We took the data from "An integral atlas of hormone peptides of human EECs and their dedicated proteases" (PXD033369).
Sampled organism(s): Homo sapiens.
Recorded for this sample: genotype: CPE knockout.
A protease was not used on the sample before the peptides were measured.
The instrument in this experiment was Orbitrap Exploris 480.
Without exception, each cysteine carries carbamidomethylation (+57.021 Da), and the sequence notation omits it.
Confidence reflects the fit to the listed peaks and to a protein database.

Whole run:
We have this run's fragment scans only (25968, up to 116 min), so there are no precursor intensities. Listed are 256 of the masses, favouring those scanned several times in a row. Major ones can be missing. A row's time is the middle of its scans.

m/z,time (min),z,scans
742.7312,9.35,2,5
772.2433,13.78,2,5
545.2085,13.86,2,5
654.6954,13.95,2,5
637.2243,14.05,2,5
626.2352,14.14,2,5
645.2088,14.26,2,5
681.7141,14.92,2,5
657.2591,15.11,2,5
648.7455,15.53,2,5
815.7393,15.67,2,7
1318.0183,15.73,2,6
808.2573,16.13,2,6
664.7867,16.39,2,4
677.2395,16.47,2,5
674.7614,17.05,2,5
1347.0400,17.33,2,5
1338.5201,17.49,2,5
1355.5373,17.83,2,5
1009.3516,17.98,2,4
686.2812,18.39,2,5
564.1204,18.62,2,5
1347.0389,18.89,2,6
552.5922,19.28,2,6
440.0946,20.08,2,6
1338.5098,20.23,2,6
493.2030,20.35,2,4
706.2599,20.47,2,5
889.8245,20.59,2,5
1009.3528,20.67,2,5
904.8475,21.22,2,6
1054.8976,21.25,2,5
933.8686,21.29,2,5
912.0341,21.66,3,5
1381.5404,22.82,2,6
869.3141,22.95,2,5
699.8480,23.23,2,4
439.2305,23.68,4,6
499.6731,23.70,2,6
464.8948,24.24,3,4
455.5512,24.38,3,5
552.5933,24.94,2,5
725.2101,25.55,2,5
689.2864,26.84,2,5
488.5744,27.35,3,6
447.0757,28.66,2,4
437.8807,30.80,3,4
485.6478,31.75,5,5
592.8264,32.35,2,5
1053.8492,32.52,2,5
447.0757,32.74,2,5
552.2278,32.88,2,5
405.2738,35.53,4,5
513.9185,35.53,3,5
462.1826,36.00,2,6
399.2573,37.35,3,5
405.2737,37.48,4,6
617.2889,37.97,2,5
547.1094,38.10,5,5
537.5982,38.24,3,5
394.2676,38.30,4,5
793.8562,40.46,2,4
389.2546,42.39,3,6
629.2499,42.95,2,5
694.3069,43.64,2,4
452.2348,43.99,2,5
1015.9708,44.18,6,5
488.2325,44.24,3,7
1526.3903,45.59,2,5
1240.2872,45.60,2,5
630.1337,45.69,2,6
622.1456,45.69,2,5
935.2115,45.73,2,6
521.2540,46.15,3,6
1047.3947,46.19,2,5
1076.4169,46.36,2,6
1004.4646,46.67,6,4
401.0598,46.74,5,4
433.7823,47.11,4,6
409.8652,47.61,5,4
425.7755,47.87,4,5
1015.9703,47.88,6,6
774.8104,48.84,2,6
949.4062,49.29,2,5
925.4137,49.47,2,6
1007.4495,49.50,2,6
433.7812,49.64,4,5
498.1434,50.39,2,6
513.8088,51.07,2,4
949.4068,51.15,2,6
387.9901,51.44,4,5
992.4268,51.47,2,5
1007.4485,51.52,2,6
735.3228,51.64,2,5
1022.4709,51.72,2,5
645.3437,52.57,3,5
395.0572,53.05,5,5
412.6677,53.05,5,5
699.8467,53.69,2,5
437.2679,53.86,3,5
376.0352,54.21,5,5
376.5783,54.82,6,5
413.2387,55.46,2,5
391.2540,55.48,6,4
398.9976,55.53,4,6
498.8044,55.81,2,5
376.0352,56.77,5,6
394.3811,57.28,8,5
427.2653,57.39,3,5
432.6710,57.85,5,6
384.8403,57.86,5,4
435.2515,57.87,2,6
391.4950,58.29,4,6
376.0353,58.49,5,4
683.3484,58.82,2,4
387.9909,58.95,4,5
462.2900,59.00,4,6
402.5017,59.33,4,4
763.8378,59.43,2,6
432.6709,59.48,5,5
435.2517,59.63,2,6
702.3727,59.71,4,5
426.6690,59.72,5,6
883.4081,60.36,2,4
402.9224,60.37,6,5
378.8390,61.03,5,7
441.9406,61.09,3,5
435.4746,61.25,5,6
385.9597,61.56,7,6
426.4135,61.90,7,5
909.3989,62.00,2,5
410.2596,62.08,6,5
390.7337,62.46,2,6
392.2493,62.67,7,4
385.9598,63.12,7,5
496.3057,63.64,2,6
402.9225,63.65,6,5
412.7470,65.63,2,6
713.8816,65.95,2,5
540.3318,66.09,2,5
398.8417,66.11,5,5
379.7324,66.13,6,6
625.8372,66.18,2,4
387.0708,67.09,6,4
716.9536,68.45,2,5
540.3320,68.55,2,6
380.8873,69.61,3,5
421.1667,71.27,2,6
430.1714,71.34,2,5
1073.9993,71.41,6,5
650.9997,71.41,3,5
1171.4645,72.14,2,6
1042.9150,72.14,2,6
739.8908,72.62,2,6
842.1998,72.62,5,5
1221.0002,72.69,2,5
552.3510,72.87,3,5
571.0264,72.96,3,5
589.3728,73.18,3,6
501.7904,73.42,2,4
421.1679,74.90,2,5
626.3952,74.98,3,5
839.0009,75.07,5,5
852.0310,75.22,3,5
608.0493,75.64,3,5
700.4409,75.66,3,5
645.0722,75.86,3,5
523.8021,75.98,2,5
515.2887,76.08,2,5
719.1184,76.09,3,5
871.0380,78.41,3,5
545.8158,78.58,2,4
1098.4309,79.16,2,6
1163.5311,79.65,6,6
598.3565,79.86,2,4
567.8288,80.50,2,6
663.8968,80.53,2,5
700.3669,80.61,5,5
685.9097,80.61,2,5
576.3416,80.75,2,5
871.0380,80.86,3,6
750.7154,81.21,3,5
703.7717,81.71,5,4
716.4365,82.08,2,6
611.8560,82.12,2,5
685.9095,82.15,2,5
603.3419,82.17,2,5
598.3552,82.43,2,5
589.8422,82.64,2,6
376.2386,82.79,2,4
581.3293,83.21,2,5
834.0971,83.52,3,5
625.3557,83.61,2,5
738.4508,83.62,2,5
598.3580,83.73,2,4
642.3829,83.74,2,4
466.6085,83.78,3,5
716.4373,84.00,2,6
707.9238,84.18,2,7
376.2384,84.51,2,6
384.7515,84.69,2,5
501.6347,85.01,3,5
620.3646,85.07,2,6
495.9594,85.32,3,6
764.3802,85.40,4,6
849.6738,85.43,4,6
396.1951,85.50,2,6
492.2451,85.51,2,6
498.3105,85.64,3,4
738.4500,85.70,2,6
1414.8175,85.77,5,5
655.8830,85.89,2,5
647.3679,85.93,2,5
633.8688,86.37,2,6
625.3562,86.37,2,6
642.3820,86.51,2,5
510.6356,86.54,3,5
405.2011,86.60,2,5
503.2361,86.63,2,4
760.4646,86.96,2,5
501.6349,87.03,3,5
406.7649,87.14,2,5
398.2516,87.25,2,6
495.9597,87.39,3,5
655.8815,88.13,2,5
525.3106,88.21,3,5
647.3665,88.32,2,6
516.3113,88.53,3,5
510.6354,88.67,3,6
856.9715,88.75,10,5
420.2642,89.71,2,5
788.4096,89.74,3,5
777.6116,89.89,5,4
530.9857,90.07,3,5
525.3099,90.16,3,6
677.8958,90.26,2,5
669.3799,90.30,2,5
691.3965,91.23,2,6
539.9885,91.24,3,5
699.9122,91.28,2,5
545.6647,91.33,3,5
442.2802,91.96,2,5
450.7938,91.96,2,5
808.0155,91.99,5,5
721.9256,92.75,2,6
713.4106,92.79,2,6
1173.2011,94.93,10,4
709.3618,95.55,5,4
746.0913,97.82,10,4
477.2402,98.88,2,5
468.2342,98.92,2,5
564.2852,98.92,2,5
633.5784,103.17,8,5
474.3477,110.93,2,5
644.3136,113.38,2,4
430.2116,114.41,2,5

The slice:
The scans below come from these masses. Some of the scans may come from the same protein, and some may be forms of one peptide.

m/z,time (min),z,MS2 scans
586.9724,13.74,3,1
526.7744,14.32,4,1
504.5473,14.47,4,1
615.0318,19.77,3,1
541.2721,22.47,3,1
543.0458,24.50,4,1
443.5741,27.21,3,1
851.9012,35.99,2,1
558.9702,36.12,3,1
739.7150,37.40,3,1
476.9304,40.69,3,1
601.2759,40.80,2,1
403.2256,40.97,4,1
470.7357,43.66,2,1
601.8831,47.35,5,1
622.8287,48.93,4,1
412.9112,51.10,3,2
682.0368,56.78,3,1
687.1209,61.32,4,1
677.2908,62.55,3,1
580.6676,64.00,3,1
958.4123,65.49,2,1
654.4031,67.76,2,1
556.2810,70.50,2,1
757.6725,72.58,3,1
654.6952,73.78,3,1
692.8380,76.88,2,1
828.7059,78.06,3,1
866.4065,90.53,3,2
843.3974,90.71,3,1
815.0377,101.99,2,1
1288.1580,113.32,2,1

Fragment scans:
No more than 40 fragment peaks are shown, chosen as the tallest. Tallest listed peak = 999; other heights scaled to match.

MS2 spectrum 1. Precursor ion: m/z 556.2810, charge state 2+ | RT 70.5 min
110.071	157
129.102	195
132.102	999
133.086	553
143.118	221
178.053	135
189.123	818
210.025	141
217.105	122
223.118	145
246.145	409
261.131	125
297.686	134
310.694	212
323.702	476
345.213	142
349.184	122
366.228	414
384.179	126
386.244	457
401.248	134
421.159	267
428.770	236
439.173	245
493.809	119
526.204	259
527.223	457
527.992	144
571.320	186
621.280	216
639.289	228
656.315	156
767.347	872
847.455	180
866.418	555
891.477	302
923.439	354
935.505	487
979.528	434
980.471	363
Rank 1: DWHSLQVGGL
Match probability: 99%
From: FXYD domain-containing ion transport regulator 3 (FXYD3, Q14802)
What each peak is:
- H immonium, 110.071
- y1, 132.102
- y2, 189.123
- y3, 246.145
- y4, 345.213
- b6++, 384.179
- b3-H2O, 421.159
- b3, 439.173
- b4, 526.204
- b5-H2O, 621.280
- b5, 639.289
- b6, 767.347
- b7, 866.418
- b8, 923.439

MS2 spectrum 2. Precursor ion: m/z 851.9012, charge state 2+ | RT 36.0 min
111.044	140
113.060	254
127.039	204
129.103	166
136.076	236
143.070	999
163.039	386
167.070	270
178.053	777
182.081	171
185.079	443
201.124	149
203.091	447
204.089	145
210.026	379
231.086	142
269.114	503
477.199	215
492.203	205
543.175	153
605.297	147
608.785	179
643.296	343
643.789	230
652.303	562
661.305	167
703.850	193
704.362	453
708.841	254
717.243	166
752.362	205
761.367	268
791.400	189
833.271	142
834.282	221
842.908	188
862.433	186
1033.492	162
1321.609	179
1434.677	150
Rank 1: SPYEKVSAGNGGSSLSY
Match probability: 99%
From: Mucin-1 (MUC1, P15941)
What each peak is:
- Y immonium, 136.076
- y1, 182.081
- int(SL), 201.124
- y2, 269.114
- b4, 477.199
- b5, 605.297
- b13-H2O++, 608.785
- y7-H2O, 652.303
- b14++, 661.305
- b6, 704.362
- b15-H2O++, 708.841
- b16-H2O++, 752.362
- b16++, 761.367
- b7, 791.400
- prec-H2O++, 842.908
- b8, 862.433
- b10, 1033.492
- b14, 1321.609
- b15, 1434.677

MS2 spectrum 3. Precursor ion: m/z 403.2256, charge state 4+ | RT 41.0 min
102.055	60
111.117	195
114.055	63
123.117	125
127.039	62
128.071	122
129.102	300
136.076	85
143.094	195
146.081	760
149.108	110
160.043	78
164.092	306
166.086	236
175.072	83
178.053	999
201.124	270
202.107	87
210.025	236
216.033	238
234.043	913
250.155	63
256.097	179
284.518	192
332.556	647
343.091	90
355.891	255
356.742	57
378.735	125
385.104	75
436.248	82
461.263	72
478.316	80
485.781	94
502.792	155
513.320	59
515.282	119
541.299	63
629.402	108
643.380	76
Rank 1: DLKGPEVDIKGPKVD
Match probability: 45%
Alternatives: DLKGPEVDLKGPKVD, probability 45%
The sequence fits with Ile and with Leu.
From: Neuroblast differentiation-associated protein AHNAK (AHNAK, Q09666)
What each peak is (best match):
- E immonium, 102.055
- a2, 201.124
- y7++, 378.735
- y8++, 436.248
- y13+++, 461.263
- y9++, 485.781
- y5, 515.282
- y10-H2O++, 541.299
- y6, 643.380

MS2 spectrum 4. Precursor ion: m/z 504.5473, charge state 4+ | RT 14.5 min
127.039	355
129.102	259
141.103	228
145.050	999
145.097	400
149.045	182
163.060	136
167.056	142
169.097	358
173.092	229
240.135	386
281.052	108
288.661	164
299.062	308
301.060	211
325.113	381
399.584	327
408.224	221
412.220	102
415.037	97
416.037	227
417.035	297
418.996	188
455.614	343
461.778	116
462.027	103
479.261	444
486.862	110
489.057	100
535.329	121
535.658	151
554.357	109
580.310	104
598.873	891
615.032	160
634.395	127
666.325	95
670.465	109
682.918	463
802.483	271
Rank 1: TAPAAPAAPAPAEKTPVKKKA
Match probability: 90%
From: Histone H1.4 (H1-4, P10412)
What each peak is:
- a2, 145.097
- b2, 173.092
- int(APA), 240.135
- y11+++, 399.584
- int(PAAPA), 408.224
- b5, 412.220
- y13+++, 455.614
- int(PAAPAA), 479.261
- y16+++, 535.329
- b7, 580.310
- y11++, 598.873
- y19+++, 615.032
- y12++, 634.395
- y6, 670.465
- y13++, 682.918
- y16++, 802.483

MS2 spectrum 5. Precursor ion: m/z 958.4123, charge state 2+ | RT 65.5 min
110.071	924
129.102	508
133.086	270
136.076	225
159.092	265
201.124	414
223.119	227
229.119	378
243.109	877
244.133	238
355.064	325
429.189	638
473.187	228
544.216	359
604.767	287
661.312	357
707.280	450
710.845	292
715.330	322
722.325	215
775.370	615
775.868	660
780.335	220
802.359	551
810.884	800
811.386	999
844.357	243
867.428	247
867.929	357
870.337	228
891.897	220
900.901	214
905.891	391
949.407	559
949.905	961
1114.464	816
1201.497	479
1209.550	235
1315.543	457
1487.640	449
Rank 1: DLEDKNSPFYYDWHS
Match probability: 99%
From: FXYD domain-containing ion transport regulator 3 (FXYD3, Q14802)
What each peak is:
- H immonium, 110.071
- Y immonium, 136.076
- W immonium, 159.092
- a2, 201.124
- b2, 229.119
- y2, 243.109
- y3, 429.189
- b4, 473.187
- y4, 544.216
- y5, 707.280
- b6, 715.330
- y11++, 722.325
- b7, 802.359
- y13++, 844.357
- y6, 870.337
- y14-H2O++, 891.897
- y14++, 900.901
- b14++, 905.891
- prec-H2O++, 949.407
- prec-NH3++, 949.905
- y8, 1114.464
- y9, 1201.497
- b10, 1209.550
- y10, 1315.543
- b12, 1487.640

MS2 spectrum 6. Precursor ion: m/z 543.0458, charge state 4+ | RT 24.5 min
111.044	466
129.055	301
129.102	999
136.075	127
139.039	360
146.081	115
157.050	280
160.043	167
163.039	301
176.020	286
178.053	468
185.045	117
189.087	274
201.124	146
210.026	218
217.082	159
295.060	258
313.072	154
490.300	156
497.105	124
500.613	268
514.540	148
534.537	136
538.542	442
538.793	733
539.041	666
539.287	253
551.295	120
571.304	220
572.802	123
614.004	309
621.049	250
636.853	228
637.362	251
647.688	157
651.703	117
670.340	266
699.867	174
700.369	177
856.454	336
Rank 1: DTIKPDVQKSKEYFSKQK
Match probability: 90%
From: Peroxiredoxin-1 (PRDX1, Q06830)
What each peak is:
- y1-H2O, 129.102
- Y immonium, 136.075
- a2, 189.087
- b2, 217.082
- y4, 490.300
- y12+++, 500.613
- prec-H2O++++, 538.542
- prec-NH3++++, 538.793
- prec-NH3++++ isotope, 539.041
- prec-NH3++++ 2nd isotope, 539.287
- y14+++, 571.304
- y9++, 572.802
- y15+++, 614.004
- y10++, 636.853
- y5, 637.362
- y16+++, 651.703
- b6, 670.340
- y14++, 856.454

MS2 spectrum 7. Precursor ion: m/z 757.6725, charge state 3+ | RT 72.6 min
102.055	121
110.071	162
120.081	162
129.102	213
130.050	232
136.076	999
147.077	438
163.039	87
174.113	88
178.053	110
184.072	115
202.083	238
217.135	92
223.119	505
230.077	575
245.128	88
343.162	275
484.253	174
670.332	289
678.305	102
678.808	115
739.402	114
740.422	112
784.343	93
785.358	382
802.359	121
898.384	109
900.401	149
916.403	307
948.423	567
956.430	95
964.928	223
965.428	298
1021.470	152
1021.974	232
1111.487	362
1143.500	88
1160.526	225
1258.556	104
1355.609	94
Rank 1: NDLEDKNSPFYYDWHSLQ
Match probability: 99%
From: FXYD domain-containing ion transport regulator 3 (FXYD3, Q14802)
What each peak is:
- E immonium, 102.055
- H immonium, 110.071
- F immonium, 120.081
- y1-NH3, 130.050
- Y immonium, 136.076
- y1, 147.077
- a2, 202.083
- int(PF-CO), 217.135
- b2, 230.077
- int(PF), 245.128
- b3, 343.162
- y4, 484.253
- y5, 670.332
- y10++, 678.305
- y10++ isotope, 678.808
- y6, 785.358
- b8-H2O, 898.384
- y14++, 900.401
- b8, 916.403
- y7, 948.423
- y15++, 964.928
- y15++ isotope, 965.428
- y16++, 1021.470
- y16++ isotope, 1021.974
- y8, 1111.487
- b10-NH3, 1143.500
- b10, 1160.526
- y9, 1258.556
- y10, 1355.609

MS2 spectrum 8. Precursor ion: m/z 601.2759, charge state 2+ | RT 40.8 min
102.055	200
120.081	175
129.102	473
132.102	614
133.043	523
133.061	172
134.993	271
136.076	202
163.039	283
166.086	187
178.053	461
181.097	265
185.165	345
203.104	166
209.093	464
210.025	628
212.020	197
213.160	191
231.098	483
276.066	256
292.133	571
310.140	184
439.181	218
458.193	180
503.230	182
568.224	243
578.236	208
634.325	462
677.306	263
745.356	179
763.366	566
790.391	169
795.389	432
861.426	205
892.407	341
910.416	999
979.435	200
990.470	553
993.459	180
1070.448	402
Rank 1: [Gln->pyro-Glu]-QPTEEKVDCI
Match probability: 99%
From: N(4)-(beta-N-acetylglucosaminyl)-L-asparaginase (AGA, P20933)
What each peak is:
- E immonium, 102.055
- y1, 132.102
- C(cam) immonium, 133.043
- a2, 181.097
- int(TE-CO), 203.104
- b2, 209.093
- int(TE), 231.098
- int(DC), 276.066
- y2, 292.133
- b3, 310.140
- b4, 439.181
- int(KVDC), 503.230
- b5, 568.224
- y5, 634.325
- y6-H2O, 745.356
- y6, 763.366
- b7, 795.389
- y7, 892.407
- b8, 910.416
- y8, 993.459
- b9, 1070.448

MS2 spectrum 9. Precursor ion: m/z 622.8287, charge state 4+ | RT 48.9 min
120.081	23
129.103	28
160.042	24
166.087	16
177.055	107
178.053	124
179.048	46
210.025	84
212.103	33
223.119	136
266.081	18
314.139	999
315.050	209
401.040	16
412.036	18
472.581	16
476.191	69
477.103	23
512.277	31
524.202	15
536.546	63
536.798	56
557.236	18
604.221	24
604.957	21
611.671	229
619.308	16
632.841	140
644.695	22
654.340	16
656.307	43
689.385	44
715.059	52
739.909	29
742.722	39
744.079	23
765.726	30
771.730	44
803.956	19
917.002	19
Rank 1: [Gln->pyro-Glu]-QFSPNVPEKTLGASGRYEGKIAR
Match probability: 90%
From: Indian hedgehog protein (IHH, Q14623)
What each peak is:
- F immonium, 120.081
- y20++++, 536.546
- y20++++ isotope, 536.798
- b5, 557.236
- y17+++, 611.671
- y12++, 632.841
- y18+++, 644.695
- b6, 656.307
- y13++, 689.385
- y20+++, 715.059
- y14++, 739.909
- y15++, 803.956
- y17++, 917.002

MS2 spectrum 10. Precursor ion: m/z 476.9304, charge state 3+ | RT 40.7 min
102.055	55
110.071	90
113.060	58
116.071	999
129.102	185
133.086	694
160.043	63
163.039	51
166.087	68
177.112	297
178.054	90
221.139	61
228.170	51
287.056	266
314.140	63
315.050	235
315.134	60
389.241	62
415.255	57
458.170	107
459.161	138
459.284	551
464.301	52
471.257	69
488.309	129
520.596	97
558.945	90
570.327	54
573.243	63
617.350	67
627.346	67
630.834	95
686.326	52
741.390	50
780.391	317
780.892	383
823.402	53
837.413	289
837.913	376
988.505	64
Rank 1: GGKLDVGNAEVKLE
Match probability: 90%
From: B-cell receptor-associated protein 31 (BCAP31, P51572)
What each peak is:
- E immonium, 102.055
- y3, 389.241
- b5, 471.257
- y4, 488.309
- b6, 570.327
- y5, 617.350
- b7, 627.346
- b8, 741.390

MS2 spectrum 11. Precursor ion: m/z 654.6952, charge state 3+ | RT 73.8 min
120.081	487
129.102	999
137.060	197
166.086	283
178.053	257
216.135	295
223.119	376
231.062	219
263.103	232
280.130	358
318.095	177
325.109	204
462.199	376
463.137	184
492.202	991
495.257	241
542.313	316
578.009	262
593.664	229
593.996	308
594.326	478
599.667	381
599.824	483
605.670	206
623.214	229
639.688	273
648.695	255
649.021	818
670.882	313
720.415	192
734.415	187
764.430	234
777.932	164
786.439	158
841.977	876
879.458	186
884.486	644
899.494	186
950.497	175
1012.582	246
Rank 1: DDSILRLAKADGIVSKNF
Match probability: 99%
From: Small ribosomal subunit protein eS21 (RPS21, P63220)
What each peak is:
- F immonium, 120.081
- y1, 166.086
- int(SK), 216.135
- b2, 231.062
- y2-NH3, 263.103
- y2, 280.130
- b3, 318.095
- y4, 495.257
- b10++, 542.313
- y16+++, 578.009
- y5, 594.326
- b11++, 599.824
- prec-H2O+++, 648.695
- prec-NH3+++, 649.021
- b14++, 734.415
- y7, 764.430
- b15++, 777.932
- b16++, 841.977
- y8, 879.458
- b8, 884.486
- y9, 950.497
- b9, 1012.582

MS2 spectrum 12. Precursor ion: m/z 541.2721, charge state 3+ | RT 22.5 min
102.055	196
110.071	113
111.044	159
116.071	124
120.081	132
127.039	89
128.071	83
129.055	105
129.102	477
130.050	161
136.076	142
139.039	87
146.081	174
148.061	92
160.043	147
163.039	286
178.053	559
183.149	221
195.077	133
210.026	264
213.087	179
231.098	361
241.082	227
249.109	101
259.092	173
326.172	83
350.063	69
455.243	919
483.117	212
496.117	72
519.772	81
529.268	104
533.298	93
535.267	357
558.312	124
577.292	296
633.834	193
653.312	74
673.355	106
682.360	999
Rank 1: EEPIDEKKFEKTE
Match probability: 99%
From: 17S U2 SnRNP complex component HTATSF1 (HTATSF1, O43719)
What each peak is:
- a1, 102.055
- F immonium, 120.081
- y1-H2O, 130.050
- y1, 148.061
- a2, 231.098
- b2-H2O, 241.082
- y2, 249.109
- b2, 259.092
- int(PID), 326.172
- y11+++, 455.243
- y8++, 519.772
- prec-H2O+++, 535.267
- y9++, 577.292
- y10++, 633.834
- y5, 653.312
- y11-H2O++, 673.355
- y11++, 682.360

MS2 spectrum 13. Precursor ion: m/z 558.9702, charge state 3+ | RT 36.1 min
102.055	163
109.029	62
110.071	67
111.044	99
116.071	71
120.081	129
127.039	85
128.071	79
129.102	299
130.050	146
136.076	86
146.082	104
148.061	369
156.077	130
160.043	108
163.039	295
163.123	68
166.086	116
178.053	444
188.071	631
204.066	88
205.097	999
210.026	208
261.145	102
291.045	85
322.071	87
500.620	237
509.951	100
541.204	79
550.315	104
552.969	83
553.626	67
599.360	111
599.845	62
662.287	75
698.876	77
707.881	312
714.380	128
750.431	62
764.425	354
Rank 1: RSLLEDKEKVSELE
Match probability: 90%
From: Epidermal growth factor receptor kinase substrate 8-like protein 1 (EPS8L1, Q8TE68)
What each peak is:
- E immonium, 102.055
- y1-H2O, 130.050
- y1, 148.061
- y2, 261.145
- b9++, 550.315
- prec-H2O+++, 552.969
- b10++, 599.845
- b12-H2O++, 698.876
- b12++, 707.881
- b6, 714.380
- b13++, 764.425

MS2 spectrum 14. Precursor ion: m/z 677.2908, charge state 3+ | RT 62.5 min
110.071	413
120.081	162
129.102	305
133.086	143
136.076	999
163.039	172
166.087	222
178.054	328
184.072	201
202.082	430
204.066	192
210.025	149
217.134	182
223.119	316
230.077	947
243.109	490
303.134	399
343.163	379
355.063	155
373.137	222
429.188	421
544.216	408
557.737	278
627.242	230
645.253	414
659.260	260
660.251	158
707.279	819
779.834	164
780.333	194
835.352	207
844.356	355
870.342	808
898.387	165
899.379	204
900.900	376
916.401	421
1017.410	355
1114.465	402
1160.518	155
Against scan 5, this peptide measures about 114.04 Da heavier. The peaks in common include that scan's y2, y3, y4, y5, y6, y8, y13++ and y14++. Moved by the same mass: that scan's b2 to 343.163 (b3 here), b7 to 916.401 (b8 here).
Rank 1: NDLEDKNSPFYYDWHS
Match probability: 99%
From: FXYD domain-containing ion transport regulator 3 (FXYD3, Q14802)
What each peak is:
- H immonium, 110.071
- F immonium, 120.081
- Y immonium, 136.076
- a2, 202.082
- b2, 230.077
- y2, 243.109
- b3, 343.163
- y3, 429.188
- y4, 544.216
- y8++, 557.737
- y5, 707.279
- y12++, 779.834
- y12++ isotope, 780.333
- y13-H2O++, 835.352
- y13++, 844.356
- y6, 870.342
- b8-H2O, 898.387
- b8-NH3, 899.379
- y14++, 900.900
- b8, 916.401
- y7, 1017.410
- y8, 1114.465
- b10, 1160.518

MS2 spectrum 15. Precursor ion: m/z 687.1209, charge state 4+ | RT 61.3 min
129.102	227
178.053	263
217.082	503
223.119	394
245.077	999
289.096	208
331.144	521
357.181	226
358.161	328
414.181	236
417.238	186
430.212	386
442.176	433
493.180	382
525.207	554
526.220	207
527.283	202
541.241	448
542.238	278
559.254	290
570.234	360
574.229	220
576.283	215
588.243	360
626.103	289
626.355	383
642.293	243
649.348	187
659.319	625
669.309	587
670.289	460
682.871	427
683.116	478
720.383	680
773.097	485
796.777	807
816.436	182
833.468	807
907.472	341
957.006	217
Rank 1: DELASTKQKLEKAENQVLAMRKQS
Match probability: 90%
From: B-cell receptor-associated protein 31 (BCAP31, P51572)
What each peak is:
- a2, 217.082
- b2, 245.077
- b3, 358.161
- y7++, 417.238
- y22++++, 626.103
- y22++++ isotope, 626.355
- y5, 649.348
- prec-NH3++++, 682.871
- prec-NH3++++ isotope, 683.116
- y6, 720.383
- y20+++, 773.097
- y21+++, 796.777
- y14++, 816.436
- y7, 833.468
- b16++, 907.472
- b17++, 957.006

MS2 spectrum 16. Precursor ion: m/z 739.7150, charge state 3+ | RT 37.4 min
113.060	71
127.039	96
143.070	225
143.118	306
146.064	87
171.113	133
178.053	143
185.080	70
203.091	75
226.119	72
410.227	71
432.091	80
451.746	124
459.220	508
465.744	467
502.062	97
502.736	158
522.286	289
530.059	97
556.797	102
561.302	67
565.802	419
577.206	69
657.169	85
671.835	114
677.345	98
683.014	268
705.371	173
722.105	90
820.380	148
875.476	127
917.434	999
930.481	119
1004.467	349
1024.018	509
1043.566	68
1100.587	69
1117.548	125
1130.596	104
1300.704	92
Rank 1: AVPGPRAPEPQLSPGSDASEVR
Match probability: 90%
From: Epidermal growth factor receptor kinase substrate 8-like protein 1 (EPS8L1, Q8TE68)
What each peak is:
- a2, 143.118
- b2, 171.113
- int(PQ), 226.119
- y9++, 459.220
- y10++, 502.736
- y5, 561.302
- y13++, 671.835
- y20+++, 683.014
- y8, 820.380
- b9, 875.476
- y9, 917.434
- y10, 1004.467
- y20++, 1024.018
- b11, 1100.587
- y11, 1117.548
- b13, 1300.704

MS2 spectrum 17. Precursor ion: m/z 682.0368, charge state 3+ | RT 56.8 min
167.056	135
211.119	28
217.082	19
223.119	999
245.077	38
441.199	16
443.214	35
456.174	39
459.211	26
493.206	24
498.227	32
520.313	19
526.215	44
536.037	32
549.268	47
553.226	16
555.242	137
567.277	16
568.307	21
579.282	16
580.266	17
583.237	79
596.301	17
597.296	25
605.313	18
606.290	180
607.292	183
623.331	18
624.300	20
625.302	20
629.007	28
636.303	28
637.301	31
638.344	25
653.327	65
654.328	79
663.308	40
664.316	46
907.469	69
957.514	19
Rank 1: DELASTKQKLEKAENQVL
Match probability: 60%
From: B-cell receptor-associated protein 31 (BCAP31, P51572), if the peptide is right
What each peak is:
- a2, 217.082
- b2, 245.077
- b5-H2O, 498.227
- b16++, 907.469

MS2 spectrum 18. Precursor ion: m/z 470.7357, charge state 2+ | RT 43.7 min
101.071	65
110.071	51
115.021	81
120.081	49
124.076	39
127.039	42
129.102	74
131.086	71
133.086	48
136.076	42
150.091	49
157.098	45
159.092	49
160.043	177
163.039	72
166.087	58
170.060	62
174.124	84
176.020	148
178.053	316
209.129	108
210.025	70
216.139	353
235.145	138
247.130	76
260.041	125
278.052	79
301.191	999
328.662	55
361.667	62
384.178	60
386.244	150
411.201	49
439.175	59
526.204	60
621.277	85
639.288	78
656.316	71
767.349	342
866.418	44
Against scan 1, this peptide measures about 171.09 Da lighter. Recurring here: that scan's b3, b4, b5, b6, b6++ and b7. Shifted by that mass: that scan's y4 to 174.124 (y2 here).
Rank 1: DWHSLQVG-[Amidated]
Match probability: 99%
From: FXYD domain-containing ion transport regulator 3 (FXYD3, Q14802)
What each peak is:
- Q immonium, 101.071
- H immonium, 110.071
- W immonium, 159.092
- y2, 174.124
- b6++, 384.178
- b3, 439.175
- b4, 526.204
- b5-H2O, 621.277
- b5, 639.288
- b6, 767.349
- b7, 866.418

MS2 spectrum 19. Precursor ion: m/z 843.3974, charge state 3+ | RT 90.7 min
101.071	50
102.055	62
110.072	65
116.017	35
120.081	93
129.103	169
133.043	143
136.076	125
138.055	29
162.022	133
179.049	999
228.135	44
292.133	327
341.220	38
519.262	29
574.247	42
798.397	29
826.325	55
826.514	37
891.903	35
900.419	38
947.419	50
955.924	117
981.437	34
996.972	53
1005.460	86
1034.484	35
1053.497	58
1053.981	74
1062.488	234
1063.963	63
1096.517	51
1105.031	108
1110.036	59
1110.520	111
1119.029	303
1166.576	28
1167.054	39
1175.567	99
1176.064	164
Rank 1: EDKNSPFYYDWHSLQVGGLIC
Match probability: 90%
From: FXYD domain-containing ion transport regulator 3 (FXYD3, Q14802)
What each peak is:
- Q immonium, 101.071
- a1, 102.055
- H immonium, 110.072
- F immonium, 120.081
- C(cam) immonium, 133.043
- Y immonium, 136.076
- y1, 179.049
- int(QV), 228.135
- y2, 292.133
- int(LQV), 341.220
- y5, 519.262
- b5, 574.247
- b14++, 891.903
- b15-NH3++, 947.419
- b15++, 955.924
- b8, 981.437
- b16++, 1005.460
- b18-NH3++, 1053.981
- b18++, 1062.488
- b19-H2O++, 1110.036
- b19-NH3++, 1110.520
- b19++, 1119.029
- b20-H2O++, 1166.576
- b20-NH3++, 1167.054
- b20++, 1175.567
- b20++ isotope, 1176.064

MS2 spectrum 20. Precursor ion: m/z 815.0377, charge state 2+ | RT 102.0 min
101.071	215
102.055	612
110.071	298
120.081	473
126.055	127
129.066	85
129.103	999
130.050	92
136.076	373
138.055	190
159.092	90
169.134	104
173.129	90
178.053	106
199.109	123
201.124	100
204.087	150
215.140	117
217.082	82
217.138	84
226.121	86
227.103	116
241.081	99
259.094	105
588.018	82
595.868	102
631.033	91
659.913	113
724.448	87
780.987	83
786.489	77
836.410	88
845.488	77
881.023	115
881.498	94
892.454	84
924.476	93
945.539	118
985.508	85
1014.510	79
Rank 1: unidentified

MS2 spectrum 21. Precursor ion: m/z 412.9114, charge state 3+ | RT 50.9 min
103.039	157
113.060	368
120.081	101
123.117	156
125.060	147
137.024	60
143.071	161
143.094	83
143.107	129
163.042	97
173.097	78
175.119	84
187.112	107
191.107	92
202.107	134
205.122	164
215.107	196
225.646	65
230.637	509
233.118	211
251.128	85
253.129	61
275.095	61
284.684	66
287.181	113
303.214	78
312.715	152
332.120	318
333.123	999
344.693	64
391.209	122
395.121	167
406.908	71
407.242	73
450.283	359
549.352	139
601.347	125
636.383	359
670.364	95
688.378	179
Rank 1: FRSPLSVFKR
Match probability: 99%
From: Peptidyl-glycine alpha-amidating monooxygenase (PAM, P19021)
What each peak is:
- F immonium, 120.081
- y1, 175.119
- y3++, 225.646
- y2, 303.214
- b6++, 344.693
- b3, 391.209
- prec-H2O+++, 406.908
- prec-NH3+++, 407.242
- y3, 450.283
- y4, 549.352
- b5, 601.347
- y5, 636.383
- b6-H2O, 670.364
- b6, 688.378

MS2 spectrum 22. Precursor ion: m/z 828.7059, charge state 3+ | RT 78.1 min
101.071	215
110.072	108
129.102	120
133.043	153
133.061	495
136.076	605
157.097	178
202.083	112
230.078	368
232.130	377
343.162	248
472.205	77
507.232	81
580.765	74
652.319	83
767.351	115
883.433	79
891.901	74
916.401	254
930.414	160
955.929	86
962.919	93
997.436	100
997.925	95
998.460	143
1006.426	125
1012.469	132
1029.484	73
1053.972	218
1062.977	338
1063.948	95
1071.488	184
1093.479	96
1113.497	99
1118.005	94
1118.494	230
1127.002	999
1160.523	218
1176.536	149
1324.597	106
Relative to scan 7, the neutral mass is about 213.10 Da heavier. Shared peaks include scan 7's b2, b3, b8 and b10. Shifted by that mass, divided by the ion's charge: scan 7's y8 to 1324.597 (y11 here), y15++ to 1071.488 (y18++ here).
Rank 1: NDLEDKNSPFYYDWHSLQVGG
Match probability: 99%
From: FXYD domain-containing ion transport regulator 3 (FXYD3, Q14802)
What each peak is:
- Q immonium, 101.071
- H immonium, 110.072
- int(VG-CO), 129.102
- y2, 133.061
- Y immonium, 136.076
- int(VG), 157.097
- a2, 202.083
- b2, 230.078
- y3, 232.130
- b3, 343.162
- b4, 472.205
- b9++, 507.232
- b10++, 580.765
- b8, 916.401
- b15++, 962.919
- b16-NH3++, 997.925
- b16++, 1006.426
- b17-H2O++, 1053.972
- b17++, 1062.977
- y18++, 1071.488
- b18-H2O++, 1118.005
- b18-NH3++, 1118.494
- b18++, 1127.002
- b10, 1160.523
- b19++, 1176.536
- y11, 1324.597

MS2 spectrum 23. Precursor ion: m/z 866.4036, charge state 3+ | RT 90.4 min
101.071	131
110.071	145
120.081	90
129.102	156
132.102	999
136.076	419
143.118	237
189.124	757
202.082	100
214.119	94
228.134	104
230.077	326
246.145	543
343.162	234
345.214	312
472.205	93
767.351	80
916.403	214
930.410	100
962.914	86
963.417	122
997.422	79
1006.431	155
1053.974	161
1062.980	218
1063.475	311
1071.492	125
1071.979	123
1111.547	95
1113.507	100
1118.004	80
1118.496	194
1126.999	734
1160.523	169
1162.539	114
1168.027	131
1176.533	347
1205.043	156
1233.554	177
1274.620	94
Relative to scan 22, this peptide measures about 113.09 Da heavier. Recurring here: scan 22's b3, b4, b8, b10, b15++, b16++, b18++ and b19++. Shifted by that mass: that scan's y3 to 345.214 (y4 here).
Rank 1: NDLEDKNSPFYYDWHSLQVGGL
Match probability: 99%
From: FXYD domain-containing ion transport regulator 3 (FXYD3, Q14802)
What each peak is:
- Q immonium, 101.071
- H immonium, 110.071
- F immonium, 120.081
- y1, 132.102
- Y immonium, 136.076
- y2, 189.124
- a2, 202.082
- int(VGG), 214.119
- y3-H2O, 228.134
- b2, 230.077
- y3, 246.145
- b3, 343.162
- y4, 345.214
- b4, 472.205
- b8, 916.403
- b15++, 962.914
- b15++ isotope, 963.417
- b16-H2O++, 997.422
- b16++, 1006.431
- b17-H2O++, 1053.974
- y10, 1111.547
- b18-H2O++, 1118.004
- b18-NH3++, 1118.496
- b18++, 1126.999
- b10, 1160.523
- b19-NH3++, 1168.027
- b19++, 1176.533
- b20++, 1205.043
- b21++, 1233.554
- y11, 1274.620

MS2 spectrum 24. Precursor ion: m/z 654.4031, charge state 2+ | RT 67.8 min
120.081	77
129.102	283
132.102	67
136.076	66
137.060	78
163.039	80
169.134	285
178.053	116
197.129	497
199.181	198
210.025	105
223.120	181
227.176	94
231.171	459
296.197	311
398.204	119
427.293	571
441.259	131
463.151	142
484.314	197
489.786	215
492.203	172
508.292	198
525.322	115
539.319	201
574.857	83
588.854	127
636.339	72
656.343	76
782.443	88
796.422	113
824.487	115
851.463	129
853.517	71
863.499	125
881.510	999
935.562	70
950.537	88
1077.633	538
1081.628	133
Rank 1: LIKEPGSGVPVVL
Match probability: 99%
From: Peptidyl-glycine alpha-amidating monooxygenase (PAM, P19021)
What each peak is:
- y1, 132.102
- int(VP-CO), 169.134
- int(VP), 197.129
- a2, 199.181
- b2, 227.176
- y2, 231.171
- int(VPV), 296.197
- int(PGSGV), 398.204
- y4, 427.293
- b9++, 441.259
- b4, 484.314
- b10++, 489.786
- b11++, 539.319
- b12++, 588.854
- b8, 782.443
- y9, 824.487
- a9, 853.517
- b9-H2O, 863.499
- b9, 881.510
- b11, 1077.633
- y11, 1081.628

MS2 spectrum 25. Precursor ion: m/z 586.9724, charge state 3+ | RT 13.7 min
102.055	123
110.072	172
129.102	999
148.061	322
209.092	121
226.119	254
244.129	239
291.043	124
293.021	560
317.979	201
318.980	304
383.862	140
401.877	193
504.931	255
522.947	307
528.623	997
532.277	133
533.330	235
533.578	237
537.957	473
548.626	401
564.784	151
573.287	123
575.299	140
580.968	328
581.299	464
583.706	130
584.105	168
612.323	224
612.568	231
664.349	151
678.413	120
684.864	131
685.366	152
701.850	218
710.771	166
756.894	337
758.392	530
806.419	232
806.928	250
Rank 1: DKLEKERNDAKNAVE
Match probability: 99%
From: Heat shock 70 kDa protein 4L (HSPA4L, O95757) (or a close relative)
What each peak is:
- E immonium, 102.055
- y1, 148.061
- b2-H2O, 226.119
- b2, 244.129
- y14+++, 548.626
- b9++, 564.784
- y10++, 573.287
- prec-H2O+++, 580.968
- prec-NH3+++, 581.299
- b11++, 664.349
- y12++, 701.850
- b13++, 756.894
- y13++, 758.392
- b14++, 806.419

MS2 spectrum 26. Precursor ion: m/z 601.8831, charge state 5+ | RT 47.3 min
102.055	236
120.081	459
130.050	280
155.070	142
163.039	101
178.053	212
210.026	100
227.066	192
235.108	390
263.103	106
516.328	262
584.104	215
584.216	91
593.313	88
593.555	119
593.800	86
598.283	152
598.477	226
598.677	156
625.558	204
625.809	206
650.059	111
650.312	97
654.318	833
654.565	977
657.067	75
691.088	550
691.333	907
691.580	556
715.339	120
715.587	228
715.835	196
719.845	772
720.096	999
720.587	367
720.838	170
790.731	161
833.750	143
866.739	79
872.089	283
Rank 1: [Acetyl]-SDFDEFERQLNENKQERDKENRH
Match probability: 60%
From: Splicing factor U2AF 65 kDa subunit (U2AF2, P26368), if the peptide is right
What each peak is:
- a1, 102.055
- F immonium, 120.081
- b1, 130.050
- b2-H2O, 227.066
- prec-H2O^5, 598.283
- prec-NH3^5, 598.477
- prec-NH3^5 isotope, 598.677
- y18+++, 790.731
- y19+++, 833.750
- y20+++, 872.089

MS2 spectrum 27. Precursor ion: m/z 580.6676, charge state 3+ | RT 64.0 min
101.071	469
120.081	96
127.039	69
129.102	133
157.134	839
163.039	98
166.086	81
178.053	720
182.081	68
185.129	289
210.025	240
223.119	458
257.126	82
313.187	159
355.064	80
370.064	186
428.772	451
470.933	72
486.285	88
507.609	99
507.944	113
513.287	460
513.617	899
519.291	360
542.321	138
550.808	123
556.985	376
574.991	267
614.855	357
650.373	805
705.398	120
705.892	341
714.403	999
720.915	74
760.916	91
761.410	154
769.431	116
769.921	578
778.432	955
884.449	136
Rank 1: ALQQAKEDLARLLRD
Match probability: 99%
From: Keratin, type II cytoskeletal 1 (KRT1, P04264) (or a close relative), a common contaminant
What each peak is:
- Q immonium, 101.071
- a2, 157.134
- b2, 185.129
- int(QQ), 257.126
- b3, 313.187
- y7++, 428.772
- y8++, 486.285
- y13+++, 519.291
- y9++, 550.808
- y14+++, 556.985
- prec-NH3+++, 574.991
- y10++, 614.855
- y11++, 650.373
- y12-H2O++, 705.398
- y12-NH3++, 705.892
- y12++, 714.403
- y13-NH3++, 769.921
- y13++, 778.432
- b8, 884.449

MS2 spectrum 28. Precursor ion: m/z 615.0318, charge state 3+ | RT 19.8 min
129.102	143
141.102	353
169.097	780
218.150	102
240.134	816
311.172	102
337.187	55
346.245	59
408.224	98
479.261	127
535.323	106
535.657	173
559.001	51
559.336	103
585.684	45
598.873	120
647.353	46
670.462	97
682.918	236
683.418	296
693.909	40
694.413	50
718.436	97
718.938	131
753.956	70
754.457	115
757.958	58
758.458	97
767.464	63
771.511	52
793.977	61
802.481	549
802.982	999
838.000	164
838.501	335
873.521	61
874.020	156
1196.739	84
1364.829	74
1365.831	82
Relative to scan 4, this peptide measures about 172.09 Da lighter. Shared peaks include that scan's y6, y11++, y13++, y16++ and y16+++. Shifted by that mass: scan 4's b5 to 240.134 (b3 here), b7 to 408.224 (b5 here).
Rank 1: PAAPAAPAPAEKTPVKKKA
Match probability: 99%
From: Histone H1.4 (H1-4, P10412)
What each peak is:
- a2, 141.102
- b2, 169.097
- y2, 218.150
- b3, 240.134
- int(AAPA), 311.172
- b4, 337.187
- y3, 346.245
- b5, 408.224
- b6, 479.261
- y16+++, 535.323
- y16+++ isotope, 535.657
- y17+++, 559.001
- y17+++ isotope, 559.336
- y11++, 598.873
- b8, 647.353
- y6, 670.462
- y13++, 682.918
- y13++ isotope, 683.418
- y14++, 718.436
- y14++ isotope, 718.938
- y15++, 753.956
- y15++ isotope, 754.457
- y7, 771.511
- y16++, 802.481
- y16++ isotope, 802.982
- y17++, 838.000
- y18++, 873.521
- y11, 1196.739
- y13, 1364.829
- y13 isotope, 1365.831

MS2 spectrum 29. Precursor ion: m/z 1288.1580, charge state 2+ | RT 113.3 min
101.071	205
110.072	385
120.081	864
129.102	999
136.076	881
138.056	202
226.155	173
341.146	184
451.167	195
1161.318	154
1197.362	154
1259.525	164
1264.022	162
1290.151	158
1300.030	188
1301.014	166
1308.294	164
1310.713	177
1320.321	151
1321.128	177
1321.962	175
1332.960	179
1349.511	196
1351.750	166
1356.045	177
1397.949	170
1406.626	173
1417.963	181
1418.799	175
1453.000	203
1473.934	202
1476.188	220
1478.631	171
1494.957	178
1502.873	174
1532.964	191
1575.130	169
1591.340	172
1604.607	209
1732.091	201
Rank 1: unassigned

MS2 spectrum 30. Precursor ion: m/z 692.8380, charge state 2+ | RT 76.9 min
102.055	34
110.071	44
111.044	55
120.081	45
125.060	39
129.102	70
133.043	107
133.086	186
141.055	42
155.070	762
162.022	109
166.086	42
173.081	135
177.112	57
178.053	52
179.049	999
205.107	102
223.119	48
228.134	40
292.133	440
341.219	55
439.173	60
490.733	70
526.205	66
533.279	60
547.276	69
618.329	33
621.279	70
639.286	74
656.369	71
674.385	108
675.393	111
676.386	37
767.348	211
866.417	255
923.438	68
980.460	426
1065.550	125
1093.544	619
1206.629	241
Against scan 1, the neutral mass is about 273.11 Da heavier. The peaks in common include that scan's b3, b4, b5, b6, b7 and b8. Shifted by that mass: that scan's y4 to 618.329 (y6 here).
Rank 1: DWHSLQVGGLIC
Match probability: 99%
From: FXYD domain-containing ion transport regulator 3 (FXYD3, Q14802)
What each peak is:
- H immonium, 110.071
- C(cam) immonium, 133.043
- y1, 179.049
- int(QV), 228.134
- y2, 292.133
- int(LQV), 341.219
- b3, 439.173
- b9++, 490.733
- b4, 526.205
- y10-H2O++, 533.279
- b10++, 547.276
- y6, 618.329
- b5-H2O, 621.279
- b5, 639.286
- b6, 767.348
- b7, 866.417
- b8, 923.438
- b9, 980.460
- y10-H2O, 1065.550
- b10, 1093.544
- b11, 1206.629

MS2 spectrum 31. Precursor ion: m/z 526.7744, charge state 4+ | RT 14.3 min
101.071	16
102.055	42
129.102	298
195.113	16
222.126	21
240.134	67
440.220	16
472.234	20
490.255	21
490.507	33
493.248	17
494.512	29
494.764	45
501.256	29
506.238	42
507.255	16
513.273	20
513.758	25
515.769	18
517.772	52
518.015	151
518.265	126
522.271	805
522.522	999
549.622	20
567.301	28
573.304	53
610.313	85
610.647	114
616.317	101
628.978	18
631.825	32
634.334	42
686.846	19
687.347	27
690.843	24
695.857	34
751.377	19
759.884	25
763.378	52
Rank 1: EKEAKQQEEKIEKMRAE
Match probability: 99%
From: Tubulin-specific chaperone A (TBCA, O75347)
What each peak is:
- Q immonium, 101.071
- a1, 102.055
- b2-H2O, 240.134
- y16++++, 494.512
- y16++++ isotope, 494.764
- y4, 506.238
- prec-H2O++++, 522.271
- prec-NH3++++, 522.522
- y13+++, 549.622
- y9++, 567.301
- y14+++, 573.304
- y15+++, 616.317
- y10++, 631.825
- y5, 634.334
- y11-H2O++, 686.846
- y11-NH3++, 687.347
- y11++, 695.857
- y12-NH3++, 751.377
- y12++, 759.884
- y6, 763.378

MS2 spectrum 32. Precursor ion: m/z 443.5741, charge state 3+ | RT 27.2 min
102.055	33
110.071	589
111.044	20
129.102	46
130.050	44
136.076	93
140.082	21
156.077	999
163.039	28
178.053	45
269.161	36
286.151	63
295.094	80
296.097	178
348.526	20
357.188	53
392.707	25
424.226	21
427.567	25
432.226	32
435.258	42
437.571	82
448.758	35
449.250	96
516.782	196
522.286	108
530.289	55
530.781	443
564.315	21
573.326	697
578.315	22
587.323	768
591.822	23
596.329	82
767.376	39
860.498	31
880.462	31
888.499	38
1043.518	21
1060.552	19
Rank 1: [Acetyl]-SRPSSRAIYLH
Match probability: 99%
From: Epidermal growth factor receptor kinase substrate 8-like protein 3 (EPS8L3, Q8TE67)
What each peak is:
- a1, 102.055
- H immonium, 110.071
- b1, 130.050
- Y immonium, 136.076
- y1, 156.077
- y2, 269.161
- b2, 286.151
- y9+++, 348.526
- b6++, 357.188
- b7++, 392.707
- y3, 432.226
- prec-H2O+++, 437.571
- b8++, 449.250
- y9++, 522.286
- b9++, 530.781
- b10-H2O++, 578.315
- b10++, 587.323
- y10-NH3++, 591.822
- b7-NH3, 767.376
- b8-NH3, 880.462
- b9, 1060.552

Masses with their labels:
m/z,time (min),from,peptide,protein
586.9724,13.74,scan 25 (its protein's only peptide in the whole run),DKLEKERNDAKNAVE,HSPA4L (or a close relative) (rests on one peptide)
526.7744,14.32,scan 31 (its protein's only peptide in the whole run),EKEAKQQEEKIEKMRAE,TBCA (rests on one peptide)
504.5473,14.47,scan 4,TAPAAPAAPAPAEKTPVKKKA,H1-4
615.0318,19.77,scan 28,PAAPAAPAPAEKTPVKKKA,H1-4
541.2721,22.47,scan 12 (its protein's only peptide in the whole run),EEPIDEKKFEKTE,HTATSF1 (rests on one peptide)
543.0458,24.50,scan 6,DTIKPDVQKSKEYFSKQK,PRDX1
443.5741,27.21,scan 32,[Acetyl]-SRPSSRAIYLH,EPS8L3
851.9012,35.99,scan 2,SPYEKVSAGNGGSSLSY,MUC1
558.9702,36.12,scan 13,RSLLEDKEKVSELE,EPS8L1
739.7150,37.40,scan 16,AVPGPRAPEPQLSPGSDASEVR,EPS8L1
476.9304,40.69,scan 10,GGKLDVGNAEVKLE,BCAP31
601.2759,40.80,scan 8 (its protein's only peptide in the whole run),[Gln->pyro-Glu]-QPTEEKVDCI,AGA (rests on one peptide)
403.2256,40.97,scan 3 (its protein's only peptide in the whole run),DLKGPEVDIKGPKVD (I or L uncertain),AHNAK (rests on one peptide)
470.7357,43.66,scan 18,DWHSLQVG-[Amidated],FXYD3
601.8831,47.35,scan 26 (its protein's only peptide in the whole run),[Acetyl]-SDFDEFERQLNENKQERDKENRH (uncertain),"U2AF2, if the peptide is right (rests on one peptide)"
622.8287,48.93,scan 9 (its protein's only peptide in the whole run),[Gln->pyro-Glu]-QFSPNVPEKTLGASGRYEGKIAR,IHH (rests on one peptide)
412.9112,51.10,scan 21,FRSPLSVFKR,PAM
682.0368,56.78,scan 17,DELASTKQKLEKAENQVL (uncertain),"BCAP31, if the peptide is right"
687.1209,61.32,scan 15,DELASTKQKLEKAENQVLAMRKQS,BCAP31
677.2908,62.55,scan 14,NDLEDKNSPFYYDWHS,FXYD3
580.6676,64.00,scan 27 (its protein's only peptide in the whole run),ALQQAKEDLARLLRD,"KRT1 (or a close relative), a contaminant (rests on one peptide)"
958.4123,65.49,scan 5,DLEDKNSPFYYDWHS,FXYD3
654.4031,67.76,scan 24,LIKEPGSGVPVVL,PAM
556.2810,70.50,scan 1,DWHSLQVGGL,FXYD3
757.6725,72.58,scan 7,NDLEDKNSPFYYDWHSLQ,FXYD3
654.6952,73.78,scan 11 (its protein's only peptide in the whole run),DDSILRLAKADGIVSKNF,RPS21 (rests on one peptide)
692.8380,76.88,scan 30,DWHSLQVGGLIC,FXYD3
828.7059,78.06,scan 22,NDLEDKNSPFYYDWHSLQVGG,FXYD3
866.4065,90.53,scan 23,NDLEDKNSPFYYDWHSLQVGGL,FXYD3
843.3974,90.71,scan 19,EDKNSPFYYDWHSLQVGGLIC,FXYD3
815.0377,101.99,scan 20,unlabelled,-
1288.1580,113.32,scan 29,unlabelled,-

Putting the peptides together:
- Scans 1, 5, 7, 14, 18, 19, 22, 23 and 30: 9 peptides of FXYD domain-containing ion transport regulator 3 (FXYD3, Q14802). These scans cover residues 21-44 of its 87 residues.
- Scans 4 and 28: 2 peptides of Histone H1.4 (H1-4, P10412). These scans cover residues 4-24 of its 219 residues.
- Scans 10 and 15: 2 peptides of B-cell receptor-associated protein 31 (BCAP31, P51572). These scans cover residues 165-178 and 193-216 of its 246 residues. Scan 17 may belong here too.
- Scans 13 and 16: 2 peptides of Epidermal growth factor receptor kinase substrate 8-like protein 1 (EPS8L1, Q8TE68). These scans cover residues 619-640 and 691-704 of its 723 residues.
- Scans 21 and 24: 2 peptides of Peptidyl-glycine alpha-amidating monooxygenase (PAM, P19021). These scans cover residues 21-30 and 856-868 of its 973 residues.